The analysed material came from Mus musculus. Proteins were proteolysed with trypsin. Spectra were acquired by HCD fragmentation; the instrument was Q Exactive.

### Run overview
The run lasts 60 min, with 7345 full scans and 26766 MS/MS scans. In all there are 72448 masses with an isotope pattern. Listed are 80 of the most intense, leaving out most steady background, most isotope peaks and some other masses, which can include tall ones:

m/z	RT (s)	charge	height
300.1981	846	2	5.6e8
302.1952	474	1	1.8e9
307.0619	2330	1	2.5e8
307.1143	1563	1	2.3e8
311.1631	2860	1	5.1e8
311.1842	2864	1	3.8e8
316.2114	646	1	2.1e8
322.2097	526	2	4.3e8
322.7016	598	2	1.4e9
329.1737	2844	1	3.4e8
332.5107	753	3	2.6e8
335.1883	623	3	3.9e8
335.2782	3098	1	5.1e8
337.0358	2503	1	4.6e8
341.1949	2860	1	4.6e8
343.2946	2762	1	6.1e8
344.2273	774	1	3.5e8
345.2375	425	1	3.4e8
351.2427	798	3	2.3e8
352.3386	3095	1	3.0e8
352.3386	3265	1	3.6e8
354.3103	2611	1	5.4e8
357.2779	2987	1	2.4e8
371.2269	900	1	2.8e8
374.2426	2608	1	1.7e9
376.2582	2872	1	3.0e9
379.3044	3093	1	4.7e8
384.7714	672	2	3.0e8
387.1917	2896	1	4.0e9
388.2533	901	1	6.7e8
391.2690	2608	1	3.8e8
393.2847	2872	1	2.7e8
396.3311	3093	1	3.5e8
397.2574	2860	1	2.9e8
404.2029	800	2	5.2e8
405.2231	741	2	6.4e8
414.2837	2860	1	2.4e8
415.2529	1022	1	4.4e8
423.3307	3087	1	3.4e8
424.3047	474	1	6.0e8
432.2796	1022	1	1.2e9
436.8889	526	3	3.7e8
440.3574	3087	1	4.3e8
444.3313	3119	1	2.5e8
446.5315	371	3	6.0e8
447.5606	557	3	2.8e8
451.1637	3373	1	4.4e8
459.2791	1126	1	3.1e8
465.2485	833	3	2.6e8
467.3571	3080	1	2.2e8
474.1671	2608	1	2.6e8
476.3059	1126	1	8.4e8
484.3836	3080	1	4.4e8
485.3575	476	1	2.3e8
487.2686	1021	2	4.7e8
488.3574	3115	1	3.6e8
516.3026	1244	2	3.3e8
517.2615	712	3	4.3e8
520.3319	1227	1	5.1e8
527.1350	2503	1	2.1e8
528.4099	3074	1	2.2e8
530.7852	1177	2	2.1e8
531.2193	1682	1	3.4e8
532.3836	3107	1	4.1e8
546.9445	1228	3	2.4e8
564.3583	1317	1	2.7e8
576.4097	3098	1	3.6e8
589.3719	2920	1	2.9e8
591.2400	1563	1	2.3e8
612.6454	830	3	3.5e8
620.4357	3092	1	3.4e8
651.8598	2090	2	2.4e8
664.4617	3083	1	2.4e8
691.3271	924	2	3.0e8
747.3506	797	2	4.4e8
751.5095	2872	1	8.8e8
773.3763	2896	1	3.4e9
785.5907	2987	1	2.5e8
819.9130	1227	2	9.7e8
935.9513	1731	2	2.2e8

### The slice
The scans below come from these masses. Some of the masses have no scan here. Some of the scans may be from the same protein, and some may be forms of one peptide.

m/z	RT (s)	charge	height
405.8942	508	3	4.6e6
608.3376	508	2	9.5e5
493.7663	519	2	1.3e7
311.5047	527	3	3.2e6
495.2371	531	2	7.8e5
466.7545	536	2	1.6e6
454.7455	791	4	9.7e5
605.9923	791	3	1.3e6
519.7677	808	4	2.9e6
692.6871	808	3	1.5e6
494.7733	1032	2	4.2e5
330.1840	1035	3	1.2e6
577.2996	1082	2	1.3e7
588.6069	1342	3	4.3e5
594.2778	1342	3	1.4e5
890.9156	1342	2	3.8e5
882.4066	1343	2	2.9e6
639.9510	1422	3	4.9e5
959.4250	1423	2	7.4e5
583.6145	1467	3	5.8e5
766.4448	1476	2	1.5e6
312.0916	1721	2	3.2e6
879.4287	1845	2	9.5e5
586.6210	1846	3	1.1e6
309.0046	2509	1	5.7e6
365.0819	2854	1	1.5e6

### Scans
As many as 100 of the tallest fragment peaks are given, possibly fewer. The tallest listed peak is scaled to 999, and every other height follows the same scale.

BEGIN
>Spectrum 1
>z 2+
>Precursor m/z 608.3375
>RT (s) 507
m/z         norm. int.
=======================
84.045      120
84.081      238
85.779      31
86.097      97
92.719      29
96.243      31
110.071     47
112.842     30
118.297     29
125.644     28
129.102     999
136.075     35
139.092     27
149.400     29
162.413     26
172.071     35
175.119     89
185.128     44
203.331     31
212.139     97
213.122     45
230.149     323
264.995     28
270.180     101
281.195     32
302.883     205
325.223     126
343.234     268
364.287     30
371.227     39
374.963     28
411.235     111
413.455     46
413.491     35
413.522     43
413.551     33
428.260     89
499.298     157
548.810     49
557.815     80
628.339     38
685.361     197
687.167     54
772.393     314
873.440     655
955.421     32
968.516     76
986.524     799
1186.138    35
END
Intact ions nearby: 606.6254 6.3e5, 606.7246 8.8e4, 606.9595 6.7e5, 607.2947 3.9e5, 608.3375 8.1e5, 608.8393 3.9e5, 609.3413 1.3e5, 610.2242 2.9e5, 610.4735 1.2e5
Rank 1: TKLTSGEAPGVR
Conf.: 99%
Also possible: none close
Annotation: immonium E-H2O 84.05, immonium K-NH3 84.08, immonium L/I 86.10, y1 175.12, b2-H2O 212.14, b2-NH3 213.12, b2 230.15, b3-H2O 325.22, b3 343.23, y4-NH3 411.24, y4 428.26, y5 499.30, y11-H2O 2+ 548.81, y11 2+ 557.82, y6 628.34, y7 685.36, y8 772.39, y9 873.44, y10-H2O 968.52, y10 986.52

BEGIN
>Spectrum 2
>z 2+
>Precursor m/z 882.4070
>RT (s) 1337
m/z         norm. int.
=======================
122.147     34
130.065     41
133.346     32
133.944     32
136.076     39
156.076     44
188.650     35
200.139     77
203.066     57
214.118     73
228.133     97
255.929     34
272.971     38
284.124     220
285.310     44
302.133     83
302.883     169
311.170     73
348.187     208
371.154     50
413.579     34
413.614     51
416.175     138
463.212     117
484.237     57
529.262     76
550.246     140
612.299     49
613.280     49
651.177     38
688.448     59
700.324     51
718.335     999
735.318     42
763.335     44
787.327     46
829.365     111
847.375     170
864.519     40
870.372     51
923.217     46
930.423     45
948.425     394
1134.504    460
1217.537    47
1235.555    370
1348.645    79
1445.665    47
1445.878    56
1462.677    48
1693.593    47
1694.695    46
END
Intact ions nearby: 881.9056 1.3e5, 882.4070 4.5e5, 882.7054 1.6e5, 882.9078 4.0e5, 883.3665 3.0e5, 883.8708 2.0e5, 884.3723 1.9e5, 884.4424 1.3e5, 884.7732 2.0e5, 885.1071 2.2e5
Rank 1: DSVNLTWTEPASDGGSK
Conf.: 99%
Also possible: none close
Annotation: int. NL-CO 200.14, b2 203.07, int. VN 214.12, int. NL 228.13, b3-H2O 284.12, b3 302.13, y4 348.19, int. PASD 371.15, b4 416.18, y5 463.21, b5 529.26, y6 550.25, b6-H2O 612.30, b6-NH3 613.28, y8-H2O 700.32, y8 718.34, y9-H2O 829.37, y9 847.38, y10-H2O 930.42, y10 948.43, y11 1134.50, y12-H2O 1217.54, y12 1235.56, y13 1348.65, y14-NH3 1445.67, y14 1462.68

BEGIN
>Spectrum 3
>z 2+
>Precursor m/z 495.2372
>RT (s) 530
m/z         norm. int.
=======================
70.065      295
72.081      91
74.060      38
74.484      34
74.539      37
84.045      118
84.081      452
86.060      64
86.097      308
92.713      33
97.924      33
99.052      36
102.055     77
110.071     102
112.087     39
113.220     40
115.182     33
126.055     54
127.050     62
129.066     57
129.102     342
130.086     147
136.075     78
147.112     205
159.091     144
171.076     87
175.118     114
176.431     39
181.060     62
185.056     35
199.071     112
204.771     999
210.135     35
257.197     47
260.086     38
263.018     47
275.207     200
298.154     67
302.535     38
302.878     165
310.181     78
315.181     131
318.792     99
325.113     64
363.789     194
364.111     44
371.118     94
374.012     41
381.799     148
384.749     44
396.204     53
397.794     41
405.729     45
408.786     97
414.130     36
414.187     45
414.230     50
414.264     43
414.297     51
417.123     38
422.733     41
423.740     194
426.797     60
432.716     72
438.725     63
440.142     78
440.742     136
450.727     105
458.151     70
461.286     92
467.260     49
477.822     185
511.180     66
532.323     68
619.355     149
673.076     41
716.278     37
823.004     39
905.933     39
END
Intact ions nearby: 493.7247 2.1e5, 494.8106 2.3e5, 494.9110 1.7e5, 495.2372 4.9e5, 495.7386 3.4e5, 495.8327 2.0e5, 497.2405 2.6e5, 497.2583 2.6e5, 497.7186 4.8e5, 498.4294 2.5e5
Rank 1: (-17.03)-QSGDSAWKK
Conf.: 99%
Also possible: none close
Annotation: a1 84.05, immonium K-NH3 84.08, y1-H2O 129.10, y1-NH3 130.09, y1 147.11, immonium W 159.09, a2 171.08, b2-H2O 181.06, b2 199.07, y2-H2O 257.20, int. SGD 260.09, y2 275.21, y5 2+ 310.18, b4 371.12, y7 2+ 396.20, b5-H2O 440.14, b5 458.15, y3 461.29, b6-H2O 511.18, y4 532.32, y5 619.36

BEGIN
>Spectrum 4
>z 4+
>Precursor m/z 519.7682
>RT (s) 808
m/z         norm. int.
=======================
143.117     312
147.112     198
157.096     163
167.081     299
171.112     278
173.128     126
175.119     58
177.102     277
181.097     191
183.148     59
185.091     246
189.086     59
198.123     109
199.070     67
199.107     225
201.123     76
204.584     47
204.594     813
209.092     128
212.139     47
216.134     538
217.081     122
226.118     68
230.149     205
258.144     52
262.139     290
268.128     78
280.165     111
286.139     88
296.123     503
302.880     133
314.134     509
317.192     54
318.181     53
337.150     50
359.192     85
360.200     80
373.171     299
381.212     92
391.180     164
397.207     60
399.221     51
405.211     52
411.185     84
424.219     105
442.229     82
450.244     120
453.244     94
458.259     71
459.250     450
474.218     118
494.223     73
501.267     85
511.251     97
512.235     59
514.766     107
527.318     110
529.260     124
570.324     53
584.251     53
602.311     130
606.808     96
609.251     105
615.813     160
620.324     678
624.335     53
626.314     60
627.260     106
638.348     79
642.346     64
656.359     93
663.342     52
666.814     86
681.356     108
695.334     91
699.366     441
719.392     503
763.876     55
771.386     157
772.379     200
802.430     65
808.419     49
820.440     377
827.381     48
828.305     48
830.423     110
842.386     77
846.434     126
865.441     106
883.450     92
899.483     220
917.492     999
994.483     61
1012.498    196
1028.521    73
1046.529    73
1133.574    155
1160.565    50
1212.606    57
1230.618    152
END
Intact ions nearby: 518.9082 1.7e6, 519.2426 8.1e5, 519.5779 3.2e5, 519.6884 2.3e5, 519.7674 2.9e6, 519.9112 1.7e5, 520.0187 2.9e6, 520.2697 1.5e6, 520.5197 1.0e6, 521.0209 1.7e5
Rank 1: FGLSKPSEPSEPTVTKEDK
Conf.: 99%
Also possible: none close
Annotation: int. GL-CO 143.12, y1 147.11, int. PS-CO 157.10, int. PS-H2O 167.08, int. GL 171.11, int. LS-CO 173.13, a2 177.10, int. PT-H2O 181.10, int. PS 185.09, int. SE-CO 189.09, int. SK-H2O 198.12, int. SE-H2O 199.07, int. PT 199.11, int. LS 201.12, int. TK-H2O 212.14, int. SK 216.13, int. SE 217.08, int. TK 230.15, int. KE 258.14, y2 262.14, int. PSE-H2O 296.12, int. PSE 314.13, b3 318.18, int. TKE 359.19, y6 2+ 360.20, y3-H2O 373.17, y3 391.18, int. PTVT 399.22, b4 405.21, int. PSEP 411.19, int. KPSE 442.23, y8-H2O 2+ 450.24, int. VTKE 458.26, y8 2+ 459.25, int. TKED 474.22, y4-H2O 501.27, int. PSEPT 512.24, y9-H2O 2+ 514.77, int. PTVTK 527.32, y5-H2O 602.31, y11-H2O 2+ 606.81, y11 2+ 615.81, y5 620.32, int. PSEPSE 627.26, int. PTVTKE 656.36, y6 719.39, y14 2+ 772.38, y7-H2O 802.43, y7 820.44, b8 846.43, y8-H2O 899.48, y8 917.49, b10-H2O 1012.50, y9-H2O 1028.52, y9 1046.53, y10 1133.57, y11-H2O 1212.61, y11 1230.62

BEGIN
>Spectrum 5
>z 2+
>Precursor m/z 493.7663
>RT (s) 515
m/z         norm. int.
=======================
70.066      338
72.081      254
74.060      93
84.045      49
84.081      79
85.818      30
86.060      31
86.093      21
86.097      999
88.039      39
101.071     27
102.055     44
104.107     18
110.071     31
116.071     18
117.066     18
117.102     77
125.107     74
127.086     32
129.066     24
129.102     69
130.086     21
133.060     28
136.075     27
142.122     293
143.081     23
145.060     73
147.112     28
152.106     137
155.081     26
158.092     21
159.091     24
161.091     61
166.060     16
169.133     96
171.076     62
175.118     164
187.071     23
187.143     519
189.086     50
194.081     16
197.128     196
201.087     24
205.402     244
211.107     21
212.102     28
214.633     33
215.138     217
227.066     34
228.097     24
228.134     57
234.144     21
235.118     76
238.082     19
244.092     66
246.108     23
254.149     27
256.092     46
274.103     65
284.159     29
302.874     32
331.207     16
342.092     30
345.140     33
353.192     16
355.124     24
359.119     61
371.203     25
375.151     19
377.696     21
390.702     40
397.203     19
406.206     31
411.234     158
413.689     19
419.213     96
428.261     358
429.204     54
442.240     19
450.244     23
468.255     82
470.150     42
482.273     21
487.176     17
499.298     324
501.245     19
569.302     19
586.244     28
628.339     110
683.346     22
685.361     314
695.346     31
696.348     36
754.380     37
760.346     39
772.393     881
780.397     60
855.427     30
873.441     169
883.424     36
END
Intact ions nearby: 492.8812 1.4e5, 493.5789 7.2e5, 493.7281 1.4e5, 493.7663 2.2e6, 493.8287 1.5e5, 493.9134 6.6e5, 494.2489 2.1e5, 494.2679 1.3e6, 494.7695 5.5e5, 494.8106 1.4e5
Compared with scan 1, this peptide measures about 229.14 Da lighter. Shared peaks include scan 1's y1, y4, y5, y6, y7, y8 and y9.
Rank 1: LTSGEAPGVR
Conf.: 99%
Also possible: none close
Annotation: immonium P 70.07, immonium V 72.08, immonium T 74.06, immonium E-H2O 84.05, immonium L/I 86.10, immonium E 102.06, int. SG-CO 117.07, int. PG-CO 127.09, int. SG 145.06, int. PG 155.08, y1-NH3 158.09, int. TS-CO 161.09, int. TS-H2O 171.08, y1 175.12, int. GE 187.07, a2 187.14, int. TS 189.09, b2-H2O 197.13, int. EA 201.09, b2 215.14, int. TSG-H2O 228.10, int. TSG 246.11, int. PGV 254.15, int. SGE-H2O 256.09, int. SGE 274.10, b3-H2O 284.16, y3 331.21, int. SGEA 345.14, int. TSGE 375.15, y8-H2O 2+ 377.70, y4-NH3 411.23, y4 428.26, y5-NH3 482.27, y5 499.30, y6 628.34, y7 685.36, y8-H2O 754.38, y8 772.39, y9-H2O 855.43, y9 873.44

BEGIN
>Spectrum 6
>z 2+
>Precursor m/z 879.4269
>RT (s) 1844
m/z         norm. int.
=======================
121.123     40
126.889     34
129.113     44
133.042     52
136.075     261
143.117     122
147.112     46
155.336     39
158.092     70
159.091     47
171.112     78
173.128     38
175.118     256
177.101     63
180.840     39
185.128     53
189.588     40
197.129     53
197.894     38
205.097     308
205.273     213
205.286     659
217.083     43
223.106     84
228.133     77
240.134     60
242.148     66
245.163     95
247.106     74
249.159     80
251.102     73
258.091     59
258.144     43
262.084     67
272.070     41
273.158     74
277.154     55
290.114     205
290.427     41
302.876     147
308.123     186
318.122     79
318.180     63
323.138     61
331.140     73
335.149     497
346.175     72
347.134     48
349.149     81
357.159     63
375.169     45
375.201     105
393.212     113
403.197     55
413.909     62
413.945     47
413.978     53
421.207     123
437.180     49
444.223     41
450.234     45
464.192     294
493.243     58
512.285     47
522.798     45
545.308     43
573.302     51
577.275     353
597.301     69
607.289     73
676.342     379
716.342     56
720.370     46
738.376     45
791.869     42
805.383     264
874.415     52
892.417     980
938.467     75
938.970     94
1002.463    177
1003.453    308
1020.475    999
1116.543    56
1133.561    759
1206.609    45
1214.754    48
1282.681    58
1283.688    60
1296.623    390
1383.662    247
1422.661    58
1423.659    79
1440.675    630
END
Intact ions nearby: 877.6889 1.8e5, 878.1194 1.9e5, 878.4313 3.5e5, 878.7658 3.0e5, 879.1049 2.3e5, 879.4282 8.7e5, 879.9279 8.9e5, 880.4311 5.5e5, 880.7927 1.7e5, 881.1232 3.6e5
Rank 1: FGIGSYLQSEVIEC(+57.02)R
Conf.: 99%
Also possible: none close
Annotation: immonium R 129.11, immonium C(cam) 133.04, immonium Y 136.08, int. GI-CO 143.12, y1-NH3 158.09, int. GI 171.11, y1 175.12, a2 177.10, b2 205.10, int. SE 217.08, int. SY-CO 223.11, int. GIG 228.13, int. IGS-H2O 240.13, int. LQ 242.15, int. YL-CO 249.16, int. SY 251.10, int. IGS 258.14, int. YL 277.15, int. GSY-H2O 290.11, int. GSY 308.12, y2-NH3 318.12, b3 318.18, y2 335.15, b4 375.20, int. IGSY 421.21, b5-H2O 444.22, y3 464.19, y4 577.28, b6-H2O 607.29, y5 676.34, b7-H2O 720.37, b7 738.38, y6 805.38, y7-H2O 874.42, y7 892.42, y8-H2O 1002.46, y8-NH3 1003.45, y8 1020.48, y9 1133.56, y10 1296.62, y11 1383.66, y12-H2O 1422.66, y12-NH3 1423.66, y12 1440.68

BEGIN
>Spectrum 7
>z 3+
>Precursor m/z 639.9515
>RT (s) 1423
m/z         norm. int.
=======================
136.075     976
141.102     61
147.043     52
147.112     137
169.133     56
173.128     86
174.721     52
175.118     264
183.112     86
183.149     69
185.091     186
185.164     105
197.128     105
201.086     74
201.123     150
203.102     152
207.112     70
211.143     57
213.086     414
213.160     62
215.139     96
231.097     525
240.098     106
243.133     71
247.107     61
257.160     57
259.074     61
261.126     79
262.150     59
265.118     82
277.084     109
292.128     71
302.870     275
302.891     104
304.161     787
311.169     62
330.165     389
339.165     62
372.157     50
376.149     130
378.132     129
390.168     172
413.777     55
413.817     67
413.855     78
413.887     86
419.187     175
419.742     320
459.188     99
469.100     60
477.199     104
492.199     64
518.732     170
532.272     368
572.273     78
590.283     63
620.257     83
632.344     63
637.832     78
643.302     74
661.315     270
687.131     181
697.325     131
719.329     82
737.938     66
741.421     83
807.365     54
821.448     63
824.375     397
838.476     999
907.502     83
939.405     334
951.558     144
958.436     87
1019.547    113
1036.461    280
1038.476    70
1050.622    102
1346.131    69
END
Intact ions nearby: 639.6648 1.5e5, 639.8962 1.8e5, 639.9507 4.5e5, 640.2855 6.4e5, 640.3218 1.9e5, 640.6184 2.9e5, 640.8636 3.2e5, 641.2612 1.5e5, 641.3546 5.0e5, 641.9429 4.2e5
Rank 1: VTEM(+15.99)LEYPDYELDER
Conf.: 99%
Also possible: none close
Annotation: immonium Y 136.08, a2 173.13, y1 175.12, b2-H2O 183.11, int. PD-CO 185.09, b2 201.12, int. TE-CO 203.10, int. PD 213.09, int. LE-CO 215.14, int. TE 231.10, int. LE 243.13, int. EM(+15.99)-H2O 259.07, int. M(+15.99)L 261.13, int. EM(+15.99) 277.08, y2 304.16, b3 330.17, int. EM(+15.99)L-H2O 372.16, int. YPD 376.15, int. TEM(+15.99) 378.13, int. EM(+15.99)L 390.17, y3 419.19, b4-H2O 459.19, b4 477.20, y8 2+ 518.73, y4 532.27, b5-H2O 572.27, b5 590.28, y5-H2O 643.30, y5 661.32, b6 719.33, y6 824.38, y7 939.41, y8 1036.46

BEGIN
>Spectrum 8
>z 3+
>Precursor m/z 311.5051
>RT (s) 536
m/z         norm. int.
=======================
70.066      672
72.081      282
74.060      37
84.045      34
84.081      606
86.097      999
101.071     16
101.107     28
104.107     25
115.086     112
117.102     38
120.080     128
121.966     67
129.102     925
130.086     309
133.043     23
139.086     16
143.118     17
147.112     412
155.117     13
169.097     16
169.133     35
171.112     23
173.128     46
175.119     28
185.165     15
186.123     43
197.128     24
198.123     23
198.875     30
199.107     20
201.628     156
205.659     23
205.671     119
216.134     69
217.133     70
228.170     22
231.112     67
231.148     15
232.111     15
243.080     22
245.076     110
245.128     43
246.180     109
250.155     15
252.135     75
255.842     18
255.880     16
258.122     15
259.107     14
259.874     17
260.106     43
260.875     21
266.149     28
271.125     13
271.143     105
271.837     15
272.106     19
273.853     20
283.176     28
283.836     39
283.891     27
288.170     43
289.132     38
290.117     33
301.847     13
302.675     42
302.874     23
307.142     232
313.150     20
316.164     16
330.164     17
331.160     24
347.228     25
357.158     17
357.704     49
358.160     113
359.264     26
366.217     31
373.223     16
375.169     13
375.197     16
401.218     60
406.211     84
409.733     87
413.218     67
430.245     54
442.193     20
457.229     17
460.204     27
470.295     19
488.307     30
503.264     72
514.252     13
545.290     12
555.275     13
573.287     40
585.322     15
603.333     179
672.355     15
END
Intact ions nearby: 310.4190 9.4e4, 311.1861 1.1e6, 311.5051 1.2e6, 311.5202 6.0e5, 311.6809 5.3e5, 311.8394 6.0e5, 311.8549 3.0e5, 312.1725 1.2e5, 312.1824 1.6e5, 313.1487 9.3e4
Rank 1: GKPFPVC(+57.02)K
Conf.: 99%
Also possible: none close
Annotation: immonium P 70.07, immonium V 72.08, y1 2+ 74.06, immonium K-NH3 84.08, immonium K 101.11, immonium F 120.08, y1-H2O 129.10, y1-NH3 130.09, immonium C(cam) 133.04, y1 147.11, b2-NH3 169.10, b2 186.12, y4 2+ 252.14, b3-NH3 266.15, b3 283.18, y2-H2O 289.13, y2-NH3 290.12, y2 307.14, int. PVC(+57.02) 357.16, int. KPF 373.22, y3 406.21, b4-NH3 413.22, b4 430.25, y4 503.26

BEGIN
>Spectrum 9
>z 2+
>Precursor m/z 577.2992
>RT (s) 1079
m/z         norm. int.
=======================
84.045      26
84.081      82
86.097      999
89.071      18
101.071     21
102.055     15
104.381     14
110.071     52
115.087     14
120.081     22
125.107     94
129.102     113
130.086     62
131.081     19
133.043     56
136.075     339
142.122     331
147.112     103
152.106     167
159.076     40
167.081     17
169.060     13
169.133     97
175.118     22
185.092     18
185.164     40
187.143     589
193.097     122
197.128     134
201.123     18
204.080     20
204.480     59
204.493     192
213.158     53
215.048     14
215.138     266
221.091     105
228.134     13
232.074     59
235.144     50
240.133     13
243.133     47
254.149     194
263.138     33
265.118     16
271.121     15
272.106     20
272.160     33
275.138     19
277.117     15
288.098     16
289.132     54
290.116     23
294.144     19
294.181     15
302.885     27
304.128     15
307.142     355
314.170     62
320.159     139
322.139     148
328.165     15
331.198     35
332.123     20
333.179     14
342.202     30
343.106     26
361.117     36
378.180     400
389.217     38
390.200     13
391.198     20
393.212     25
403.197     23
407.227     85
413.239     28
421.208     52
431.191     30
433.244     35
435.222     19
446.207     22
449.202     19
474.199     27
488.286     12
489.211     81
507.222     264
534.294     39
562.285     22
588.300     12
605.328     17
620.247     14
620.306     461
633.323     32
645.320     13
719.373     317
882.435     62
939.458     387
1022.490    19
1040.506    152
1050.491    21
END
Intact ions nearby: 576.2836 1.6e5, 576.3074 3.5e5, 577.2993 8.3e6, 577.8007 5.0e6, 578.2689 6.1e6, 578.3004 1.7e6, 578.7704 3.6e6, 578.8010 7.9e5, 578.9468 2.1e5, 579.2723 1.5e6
Rank 1: LTGYVLEAC(+57.02)K
Conf.: 99%
Also possible: none close
Annotation: immonium E-H2O 84.05, immonium K-NH3 84.08, immonium L/I 86.10, immonium E 102.06, y1-H2O 129.10, y1-NH3 130.09, int. TG-CO 131.08, immonium C(cam) 133.04, immonium Y 136.08, y1 147.11, int. TG 159.08, int. VL-CO 185.16, a2 187.14, int. GY-CO 193.10, b2-H2O 197.13, int. AC(+57.02)-CO 204.08, int. VL 213.16, b2 215.14, int. GY 221.09, int. AC(+57.02) 232.07, int. YV-CO 235.14, int. LE 243.13, b3-H2O 254.15, int. YV 263.14, b3 272.16, y2-H2O 289.13, y2-NH3 290.12, int. TGY-H2O 304.13, y2 307.14, int. LEA 314.17, int. GYV 320.16, int. TGY 322.14, int. VLE 342.20, int. EAC(+57.02)-H2O 343.11, int. EAC(+57.02) 361.12, y3 378.18, a4 407.23, int. VLEA 413.24, int. TGYV 421.21, int. GYVL 433.24, b4 435.22, int. LEAC(+57.02) 474.20, y4-H2O 489.21, y4 507.22, b5 534.29, y5 620.31, y6 719.37, y7 882.44, y8 939.46, y9-H2O 1022.49, y9 1040.51

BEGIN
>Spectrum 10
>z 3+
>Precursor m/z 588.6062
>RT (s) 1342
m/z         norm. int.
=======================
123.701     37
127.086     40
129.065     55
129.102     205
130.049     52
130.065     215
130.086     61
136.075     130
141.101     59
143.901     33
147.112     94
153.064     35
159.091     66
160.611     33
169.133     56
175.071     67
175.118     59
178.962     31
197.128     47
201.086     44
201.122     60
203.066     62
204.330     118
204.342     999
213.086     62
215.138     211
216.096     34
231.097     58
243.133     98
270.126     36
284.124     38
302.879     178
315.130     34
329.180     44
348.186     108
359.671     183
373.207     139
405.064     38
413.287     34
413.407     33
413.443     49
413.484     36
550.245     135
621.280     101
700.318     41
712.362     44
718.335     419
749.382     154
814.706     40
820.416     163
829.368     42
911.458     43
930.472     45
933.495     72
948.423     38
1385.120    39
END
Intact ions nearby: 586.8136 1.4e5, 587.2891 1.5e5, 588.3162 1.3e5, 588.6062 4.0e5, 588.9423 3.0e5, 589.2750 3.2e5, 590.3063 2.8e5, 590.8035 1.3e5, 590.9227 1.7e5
Same neutral mass as scan 2, at another charge and at about the same time. Shared peaks include scan 2's b2, y4, y6, y8 and y10.
Rank 1: DSVNLTWTEPASDGGSK
Conf.: 90%
Also possible: none close
Annotation: y1-H2O 129.10, y1-NH3 130.09, y1 147.11, immonium W 159.09, a2 175.07, b2 203.07, b3-H2O 284.12, int. NLT 329.18, y4 348.19, y8 2+ 359.67, y6 550.25, y7 621.28, y8-H2O 700.32, y8 718.34, y9-H2O 829.37, y10 948.42

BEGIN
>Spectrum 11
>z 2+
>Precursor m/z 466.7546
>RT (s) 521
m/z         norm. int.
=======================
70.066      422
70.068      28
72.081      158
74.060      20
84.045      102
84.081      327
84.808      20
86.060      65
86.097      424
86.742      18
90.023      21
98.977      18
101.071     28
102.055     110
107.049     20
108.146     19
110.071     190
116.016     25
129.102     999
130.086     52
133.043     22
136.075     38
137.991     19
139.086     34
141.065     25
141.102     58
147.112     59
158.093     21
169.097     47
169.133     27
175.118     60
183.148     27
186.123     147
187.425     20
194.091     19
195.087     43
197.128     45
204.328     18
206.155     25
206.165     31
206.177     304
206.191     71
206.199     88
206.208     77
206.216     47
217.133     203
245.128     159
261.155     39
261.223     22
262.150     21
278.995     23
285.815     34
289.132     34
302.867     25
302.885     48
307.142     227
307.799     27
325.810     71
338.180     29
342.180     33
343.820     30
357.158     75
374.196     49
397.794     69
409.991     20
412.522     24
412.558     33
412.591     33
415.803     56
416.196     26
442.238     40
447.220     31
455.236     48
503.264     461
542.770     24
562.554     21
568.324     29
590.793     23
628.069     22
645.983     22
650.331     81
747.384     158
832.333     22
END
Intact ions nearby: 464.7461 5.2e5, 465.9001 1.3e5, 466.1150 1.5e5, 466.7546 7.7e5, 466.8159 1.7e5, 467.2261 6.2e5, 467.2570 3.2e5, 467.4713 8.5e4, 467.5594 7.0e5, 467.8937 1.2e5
The same neutral mass as scan 8, in a different charge state and at about the same time. The peaks in common include that scan's b2, y1, y2 and y4.
Rank 1: GKPFPVC(+57.02)K
Conf.: 95%
Also possible: none close
Annotation: immonium P 70.07, immonium V 72.08, immonium K-NH3 84.08, y1-H2O 129.10, y1-NH3 130.09, immonium C(cam) 133.04, y1 147.11, b2-NH3 169.10, b2 186.12, y2-H2O 289.13, y2 307.14, int. PFP 342.18, int. PVC(+57.02) 357.16, y6 2+ 374.20, y4 503.26, y5 650.33, y6 747.38

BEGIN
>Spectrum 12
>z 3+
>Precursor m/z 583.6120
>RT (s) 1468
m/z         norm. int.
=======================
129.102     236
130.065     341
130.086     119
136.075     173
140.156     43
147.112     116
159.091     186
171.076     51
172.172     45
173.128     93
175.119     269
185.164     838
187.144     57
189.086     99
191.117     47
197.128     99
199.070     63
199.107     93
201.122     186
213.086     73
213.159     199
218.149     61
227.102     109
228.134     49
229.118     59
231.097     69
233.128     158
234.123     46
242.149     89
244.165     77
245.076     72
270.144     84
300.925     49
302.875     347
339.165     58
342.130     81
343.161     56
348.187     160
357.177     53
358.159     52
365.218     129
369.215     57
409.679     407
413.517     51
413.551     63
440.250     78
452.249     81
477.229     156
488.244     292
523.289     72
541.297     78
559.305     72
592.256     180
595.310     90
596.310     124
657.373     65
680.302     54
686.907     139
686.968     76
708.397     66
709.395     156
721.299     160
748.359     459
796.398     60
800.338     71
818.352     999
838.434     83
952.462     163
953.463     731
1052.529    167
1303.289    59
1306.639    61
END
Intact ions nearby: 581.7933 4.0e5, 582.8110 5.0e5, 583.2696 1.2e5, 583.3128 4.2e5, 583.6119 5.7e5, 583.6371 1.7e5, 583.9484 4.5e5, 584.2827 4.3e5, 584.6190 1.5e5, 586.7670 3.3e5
Rank 1: TSVSLAWSVPEDEGGSK
Conf.: 90%
Also possible: none close
Annotation: y1-H2O 129.10, y1-NH3 130.09, y1 147.11, immonium W 159.09, b2-H2O 171.08, b2 189.09, b3-H2O 270.14, int. PED 342.13, y4 348.19, b4-H2O 357.18, y8 2+ 409.68, y5 477.23, b6-H2O 541.30, b6 559.31, y6 592.26, y7 721.30, y8-H2O 800.34, y8 818.35

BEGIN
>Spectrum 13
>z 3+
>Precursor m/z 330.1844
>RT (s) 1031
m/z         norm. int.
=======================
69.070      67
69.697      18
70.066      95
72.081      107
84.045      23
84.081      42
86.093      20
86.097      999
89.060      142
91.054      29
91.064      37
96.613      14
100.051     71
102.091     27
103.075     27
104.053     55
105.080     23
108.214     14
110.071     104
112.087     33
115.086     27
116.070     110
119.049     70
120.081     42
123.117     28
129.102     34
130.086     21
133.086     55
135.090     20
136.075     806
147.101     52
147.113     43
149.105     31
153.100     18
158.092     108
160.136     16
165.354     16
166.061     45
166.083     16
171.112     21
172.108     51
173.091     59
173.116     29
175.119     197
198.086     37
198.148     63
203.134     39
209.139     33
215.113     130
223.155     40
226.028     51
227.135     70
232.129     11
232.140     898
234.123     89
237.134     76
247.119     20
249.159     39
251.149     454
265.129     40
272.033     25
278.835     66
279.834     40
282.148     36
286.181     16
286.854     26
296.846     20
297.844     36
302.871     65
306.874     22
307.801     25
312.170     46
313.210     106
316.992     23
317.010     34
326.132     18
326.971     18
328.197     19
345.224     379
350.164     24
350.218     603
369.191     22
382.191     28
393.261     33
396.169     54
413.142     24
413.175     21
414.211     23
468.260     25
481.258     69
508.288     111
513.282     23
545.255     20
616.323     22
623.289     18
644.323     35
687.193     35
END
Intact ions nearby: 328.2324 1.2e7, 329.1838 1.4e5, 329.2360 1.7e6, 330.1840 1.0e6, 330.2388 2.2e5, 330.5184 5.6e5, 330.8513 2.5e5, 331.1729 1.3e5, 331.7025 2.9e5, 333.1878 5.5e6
Rank 1: LHVMYIGR
Conf.: 99%
Also possible: none close
Annotation: immonium V 72.08, immonium L/I 86.10, immonium M 104.05, immonium H 110.07, immonium R-NH3 112.09, immonium Y 136.08, y1-NH3 158.09, int. IG 171.11, y3 2+ 173.12, y1 175.12, int. HV-CO 209.14, y2-NH3 215.11, a2 223.16, b4-H2O 2+ 232.13, y2 232.14, int. HV 237.13, b2 251.15, y3-NH3 328.20, y3 345.22, b3 350.22, b4 481.26, y4 508.29, a5 616.32, b5 644.32

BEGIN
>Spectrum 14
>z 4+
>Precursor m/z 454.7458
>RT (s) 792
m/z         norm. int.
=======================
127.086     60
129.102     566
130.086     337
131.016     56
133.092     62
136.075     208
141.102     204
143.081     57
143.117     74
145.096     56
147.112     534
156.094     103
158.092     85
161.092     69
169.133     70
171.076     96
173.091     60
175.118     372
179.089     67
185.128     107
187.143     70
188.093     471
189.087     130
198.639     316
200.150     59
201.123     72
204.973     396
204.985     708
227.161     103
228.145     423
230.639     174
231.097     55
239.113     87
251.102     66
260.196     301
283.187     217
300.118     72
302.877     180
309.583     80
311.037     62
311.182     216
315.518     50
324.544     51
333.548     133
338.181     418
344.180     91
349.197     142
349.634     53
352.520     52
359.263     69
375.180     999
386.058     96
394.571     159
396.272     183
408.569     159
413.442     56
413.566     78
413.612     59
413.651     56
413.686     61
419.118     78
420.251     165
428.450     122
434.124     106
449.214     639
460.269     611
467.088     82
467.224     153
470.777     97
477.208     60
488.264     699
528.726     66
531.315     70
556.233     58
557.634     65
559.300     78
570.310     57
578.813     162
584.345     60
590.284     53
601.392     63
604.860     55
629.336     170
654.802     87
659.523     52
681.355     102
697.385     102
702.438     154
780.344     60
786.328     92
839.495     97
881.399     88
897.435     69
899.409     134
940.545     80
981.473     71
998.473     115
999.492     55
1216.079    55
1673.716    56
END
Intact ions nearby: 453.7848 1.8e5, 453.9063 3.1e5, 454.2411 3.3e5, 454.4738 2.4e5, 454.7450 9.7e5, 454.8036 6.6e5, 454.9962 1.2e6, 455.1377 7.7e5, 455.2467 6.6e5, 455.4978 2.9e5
Rank 1: RAM(+15.99)IATSETHTELVIK
Conf.: 99%
Also possible: none close
Annotation: y1-H2O 129.10, y1-NH3 130.09, y1 147.11, b3-H2O 2+ 179.09, b3 2+ 188.09, a2 200.15, b2 228.15, y2 260.20, b3-CH4SO 311.18, int. TEL 344.18, y3 359.26, b3 375.18, y7 2+ 420.25, a4 460.27, y8 2+ 470.78, b4 488.26, b5 559.30, y10 2+ 578.81, y5 601.39, y11 2+ 629.34, y6 702.44, y7 839.50, y8 940.55

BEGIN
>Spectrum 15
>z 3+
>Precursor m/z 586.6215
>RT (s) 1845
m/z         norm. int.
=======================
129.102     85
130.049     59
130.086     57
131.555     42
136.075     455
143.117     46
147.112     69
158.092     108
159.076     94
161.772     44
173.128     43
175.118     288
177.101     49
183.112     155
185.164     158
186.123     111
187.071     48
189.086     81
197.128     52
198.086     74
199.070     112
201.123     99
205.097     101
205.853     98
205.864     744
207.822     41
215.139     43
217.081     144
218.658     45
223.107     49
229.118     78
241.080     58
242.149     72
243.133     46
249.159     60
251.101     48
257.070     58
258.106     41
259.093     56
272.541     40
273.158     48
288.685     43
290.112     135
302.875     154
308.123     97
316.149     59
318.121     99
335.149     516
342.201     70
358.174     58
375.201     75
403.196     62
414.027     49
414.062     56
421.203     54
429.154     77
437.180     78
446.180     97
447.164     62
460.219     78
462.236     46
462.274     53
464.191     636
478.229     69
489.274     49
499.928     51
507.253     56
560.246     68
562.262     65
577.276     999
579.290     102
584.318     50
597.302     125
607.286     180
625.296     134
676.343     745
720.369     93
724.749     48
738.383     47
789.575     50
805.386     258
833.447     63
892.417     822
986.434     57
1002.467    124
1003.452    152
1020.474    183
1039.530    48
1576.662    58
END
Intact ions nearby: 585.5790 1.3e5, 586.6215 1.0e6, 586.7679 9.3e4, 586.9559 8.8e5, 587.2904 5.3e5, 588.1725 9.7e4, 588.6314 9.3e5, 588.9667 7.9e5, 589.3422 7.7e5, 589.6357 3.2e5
Same neutral mass as scan 6, at another charge and at about the same time. Recurring here: scan 6's y1, y2, y3, y4, y5, y6, y7 and y8.
Rank 1: FGIGSYLQSEVIEC(+57.02)R
Conf.: 99%
Also possible: none close
Annotation: immonium Y 136.08, y1-NH3 158.09, y1 175.12, a2 177.10, int. SE-CO 189.09, int. SE-H2O 199.07, int. EV-CO 201.12, b2 205.10, int. IE-CO 215.14, int. SE 217.08, int. SY-CO 223.11, int. EV 229.12, int. LQ 242.15, int. IE 243.13, int. SY 251.10, int. GSY-H2O 290.11, int. GSY 308.12, int. SEV 316.15, y2-NH3 318.12, y2 335.15, int. EVI 342.20, b4 375.20, y6 2+ 403.20, y3-H2O 446.18, y3-NH3 447.16, b5 462.24, y3 464.19, y4-NH3 560.25, y4 577.28, a6 597.30, b6-H2O 607.29, b6 625.30, y5 676.34, b7-H2O 720.37, b7 738.38, y6 805.39, y7 892.42, y8-H2O 1002.47, y8-NH3 1003.45, y8 1020.47

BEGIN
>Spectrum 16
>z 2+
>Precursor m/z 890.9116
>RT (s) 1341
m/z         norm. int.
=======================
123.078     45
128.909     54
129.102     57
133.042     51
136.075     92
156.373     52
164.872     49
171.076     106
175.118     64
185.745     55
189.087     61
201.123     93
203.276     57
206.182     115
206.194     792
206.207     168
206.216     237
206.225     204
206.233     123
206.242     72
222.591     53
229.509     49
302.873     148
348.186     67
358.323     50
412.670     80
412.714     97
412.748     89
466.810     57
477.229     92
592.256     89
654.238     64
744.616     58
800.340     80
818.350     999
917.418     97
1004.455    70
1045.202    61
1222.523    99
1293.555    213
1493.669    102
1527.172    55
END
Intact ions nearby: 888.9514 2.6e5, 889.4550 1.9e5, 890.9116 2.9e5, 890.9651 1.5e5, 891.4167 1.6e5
Compared with scan 12, this peptide measures about 31.99 Da heavier. Shared peaks include that scan's b2, y4, y5, y6 and y8.
Rank 1: TSVSLAW(+31.99)SVPEDEGGSK
Conf.: 90%
Also possible: none close
Annotation: y1-H2O 129.10, b2-H2O 171.08, b2 189.09, y4 348.19, y5 477.23, y6 592.26, y8-H2O 800.34, y8 818.35, y9 917.42, y10 1004.46, y11 1222.52, y12 1293.56, y14 1493.67

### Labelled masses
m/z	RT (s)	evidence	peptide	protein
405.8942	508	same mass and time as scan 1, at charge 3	TKLTSGEAPGVR	Ttn
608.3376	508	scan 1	TKLTSGEAPGVR	Ttn
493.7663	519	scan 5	LTSGEAPGVR	Ttn
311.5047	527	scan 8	GKPFPVC(+57.02)K	Ttn
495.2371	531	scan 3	(-17.03)-QSGDSAWKK	Ttn
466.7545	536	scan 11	GKPFPVC(+57.02)K	Ttn
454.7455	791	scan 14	RAM(+15.99)IATSETHTELVIK	Ttn
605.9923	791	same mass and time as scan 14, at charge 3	RAM(+15.99)IATSETHTELVIK	Ttn
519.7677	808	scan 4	FGLSKPSEPSEPTVTKEDK	Ttn
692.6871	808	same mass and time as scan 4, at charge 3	FGLSKPSEPSEPTVTKEDK	Ttn
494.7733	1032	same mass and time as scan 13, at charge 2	LHVMYIGR	Ttn
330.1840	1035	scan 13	LHVMYIGR	Ttn
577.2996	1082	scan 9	LTGYVLEAC(+57.02)K	Ttn
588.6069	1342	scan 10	DSVNLTWTEPASDGGSK	Ttn
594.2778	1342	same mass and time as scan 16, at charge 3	TSVSLAW(+31.99)SVPEDEGGSK	Ttn
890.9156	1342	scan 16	TSVSLAW(+31.99)SVPEDEGGSK	Ttn
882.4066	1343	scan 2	DSVNLTWTEPASDGGSK	Ttn
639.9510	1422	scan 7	VTEM(+15.99)LEYPDYELDER	Ttn
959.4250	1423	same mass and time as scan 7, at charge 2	VTEM(+15.99)LEYPDYELDER	Ttn
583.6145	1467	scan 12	TSVSLAWSVPEDEGGSK	Ttn
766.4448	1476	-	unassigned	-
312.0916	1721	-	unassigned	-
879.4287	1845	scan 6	FGIGSYLQSEVIEC(+57.02)R	Ttn
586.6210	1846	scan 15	FGIGSYLQSEVIEC(+57.02)R	Ttn
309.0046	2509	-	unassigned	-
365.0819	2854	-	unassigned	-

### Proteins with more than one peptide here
- Scans 1, 2, 3, 4, 5, 6, 7, 8, 9, 10, 11, 12, 13, 14, 15 and 16: 12 peptides of Titin (Ttn, A2ASS6). These scans cover residues 31455-31464, 31701-31715, 31836-31852, 31916-31930, 31951-31958, 31969-31984, 32260-32268, 32314-32325, 32437-32444, 32925-32941 and 32989-33007 of its 35213 residues.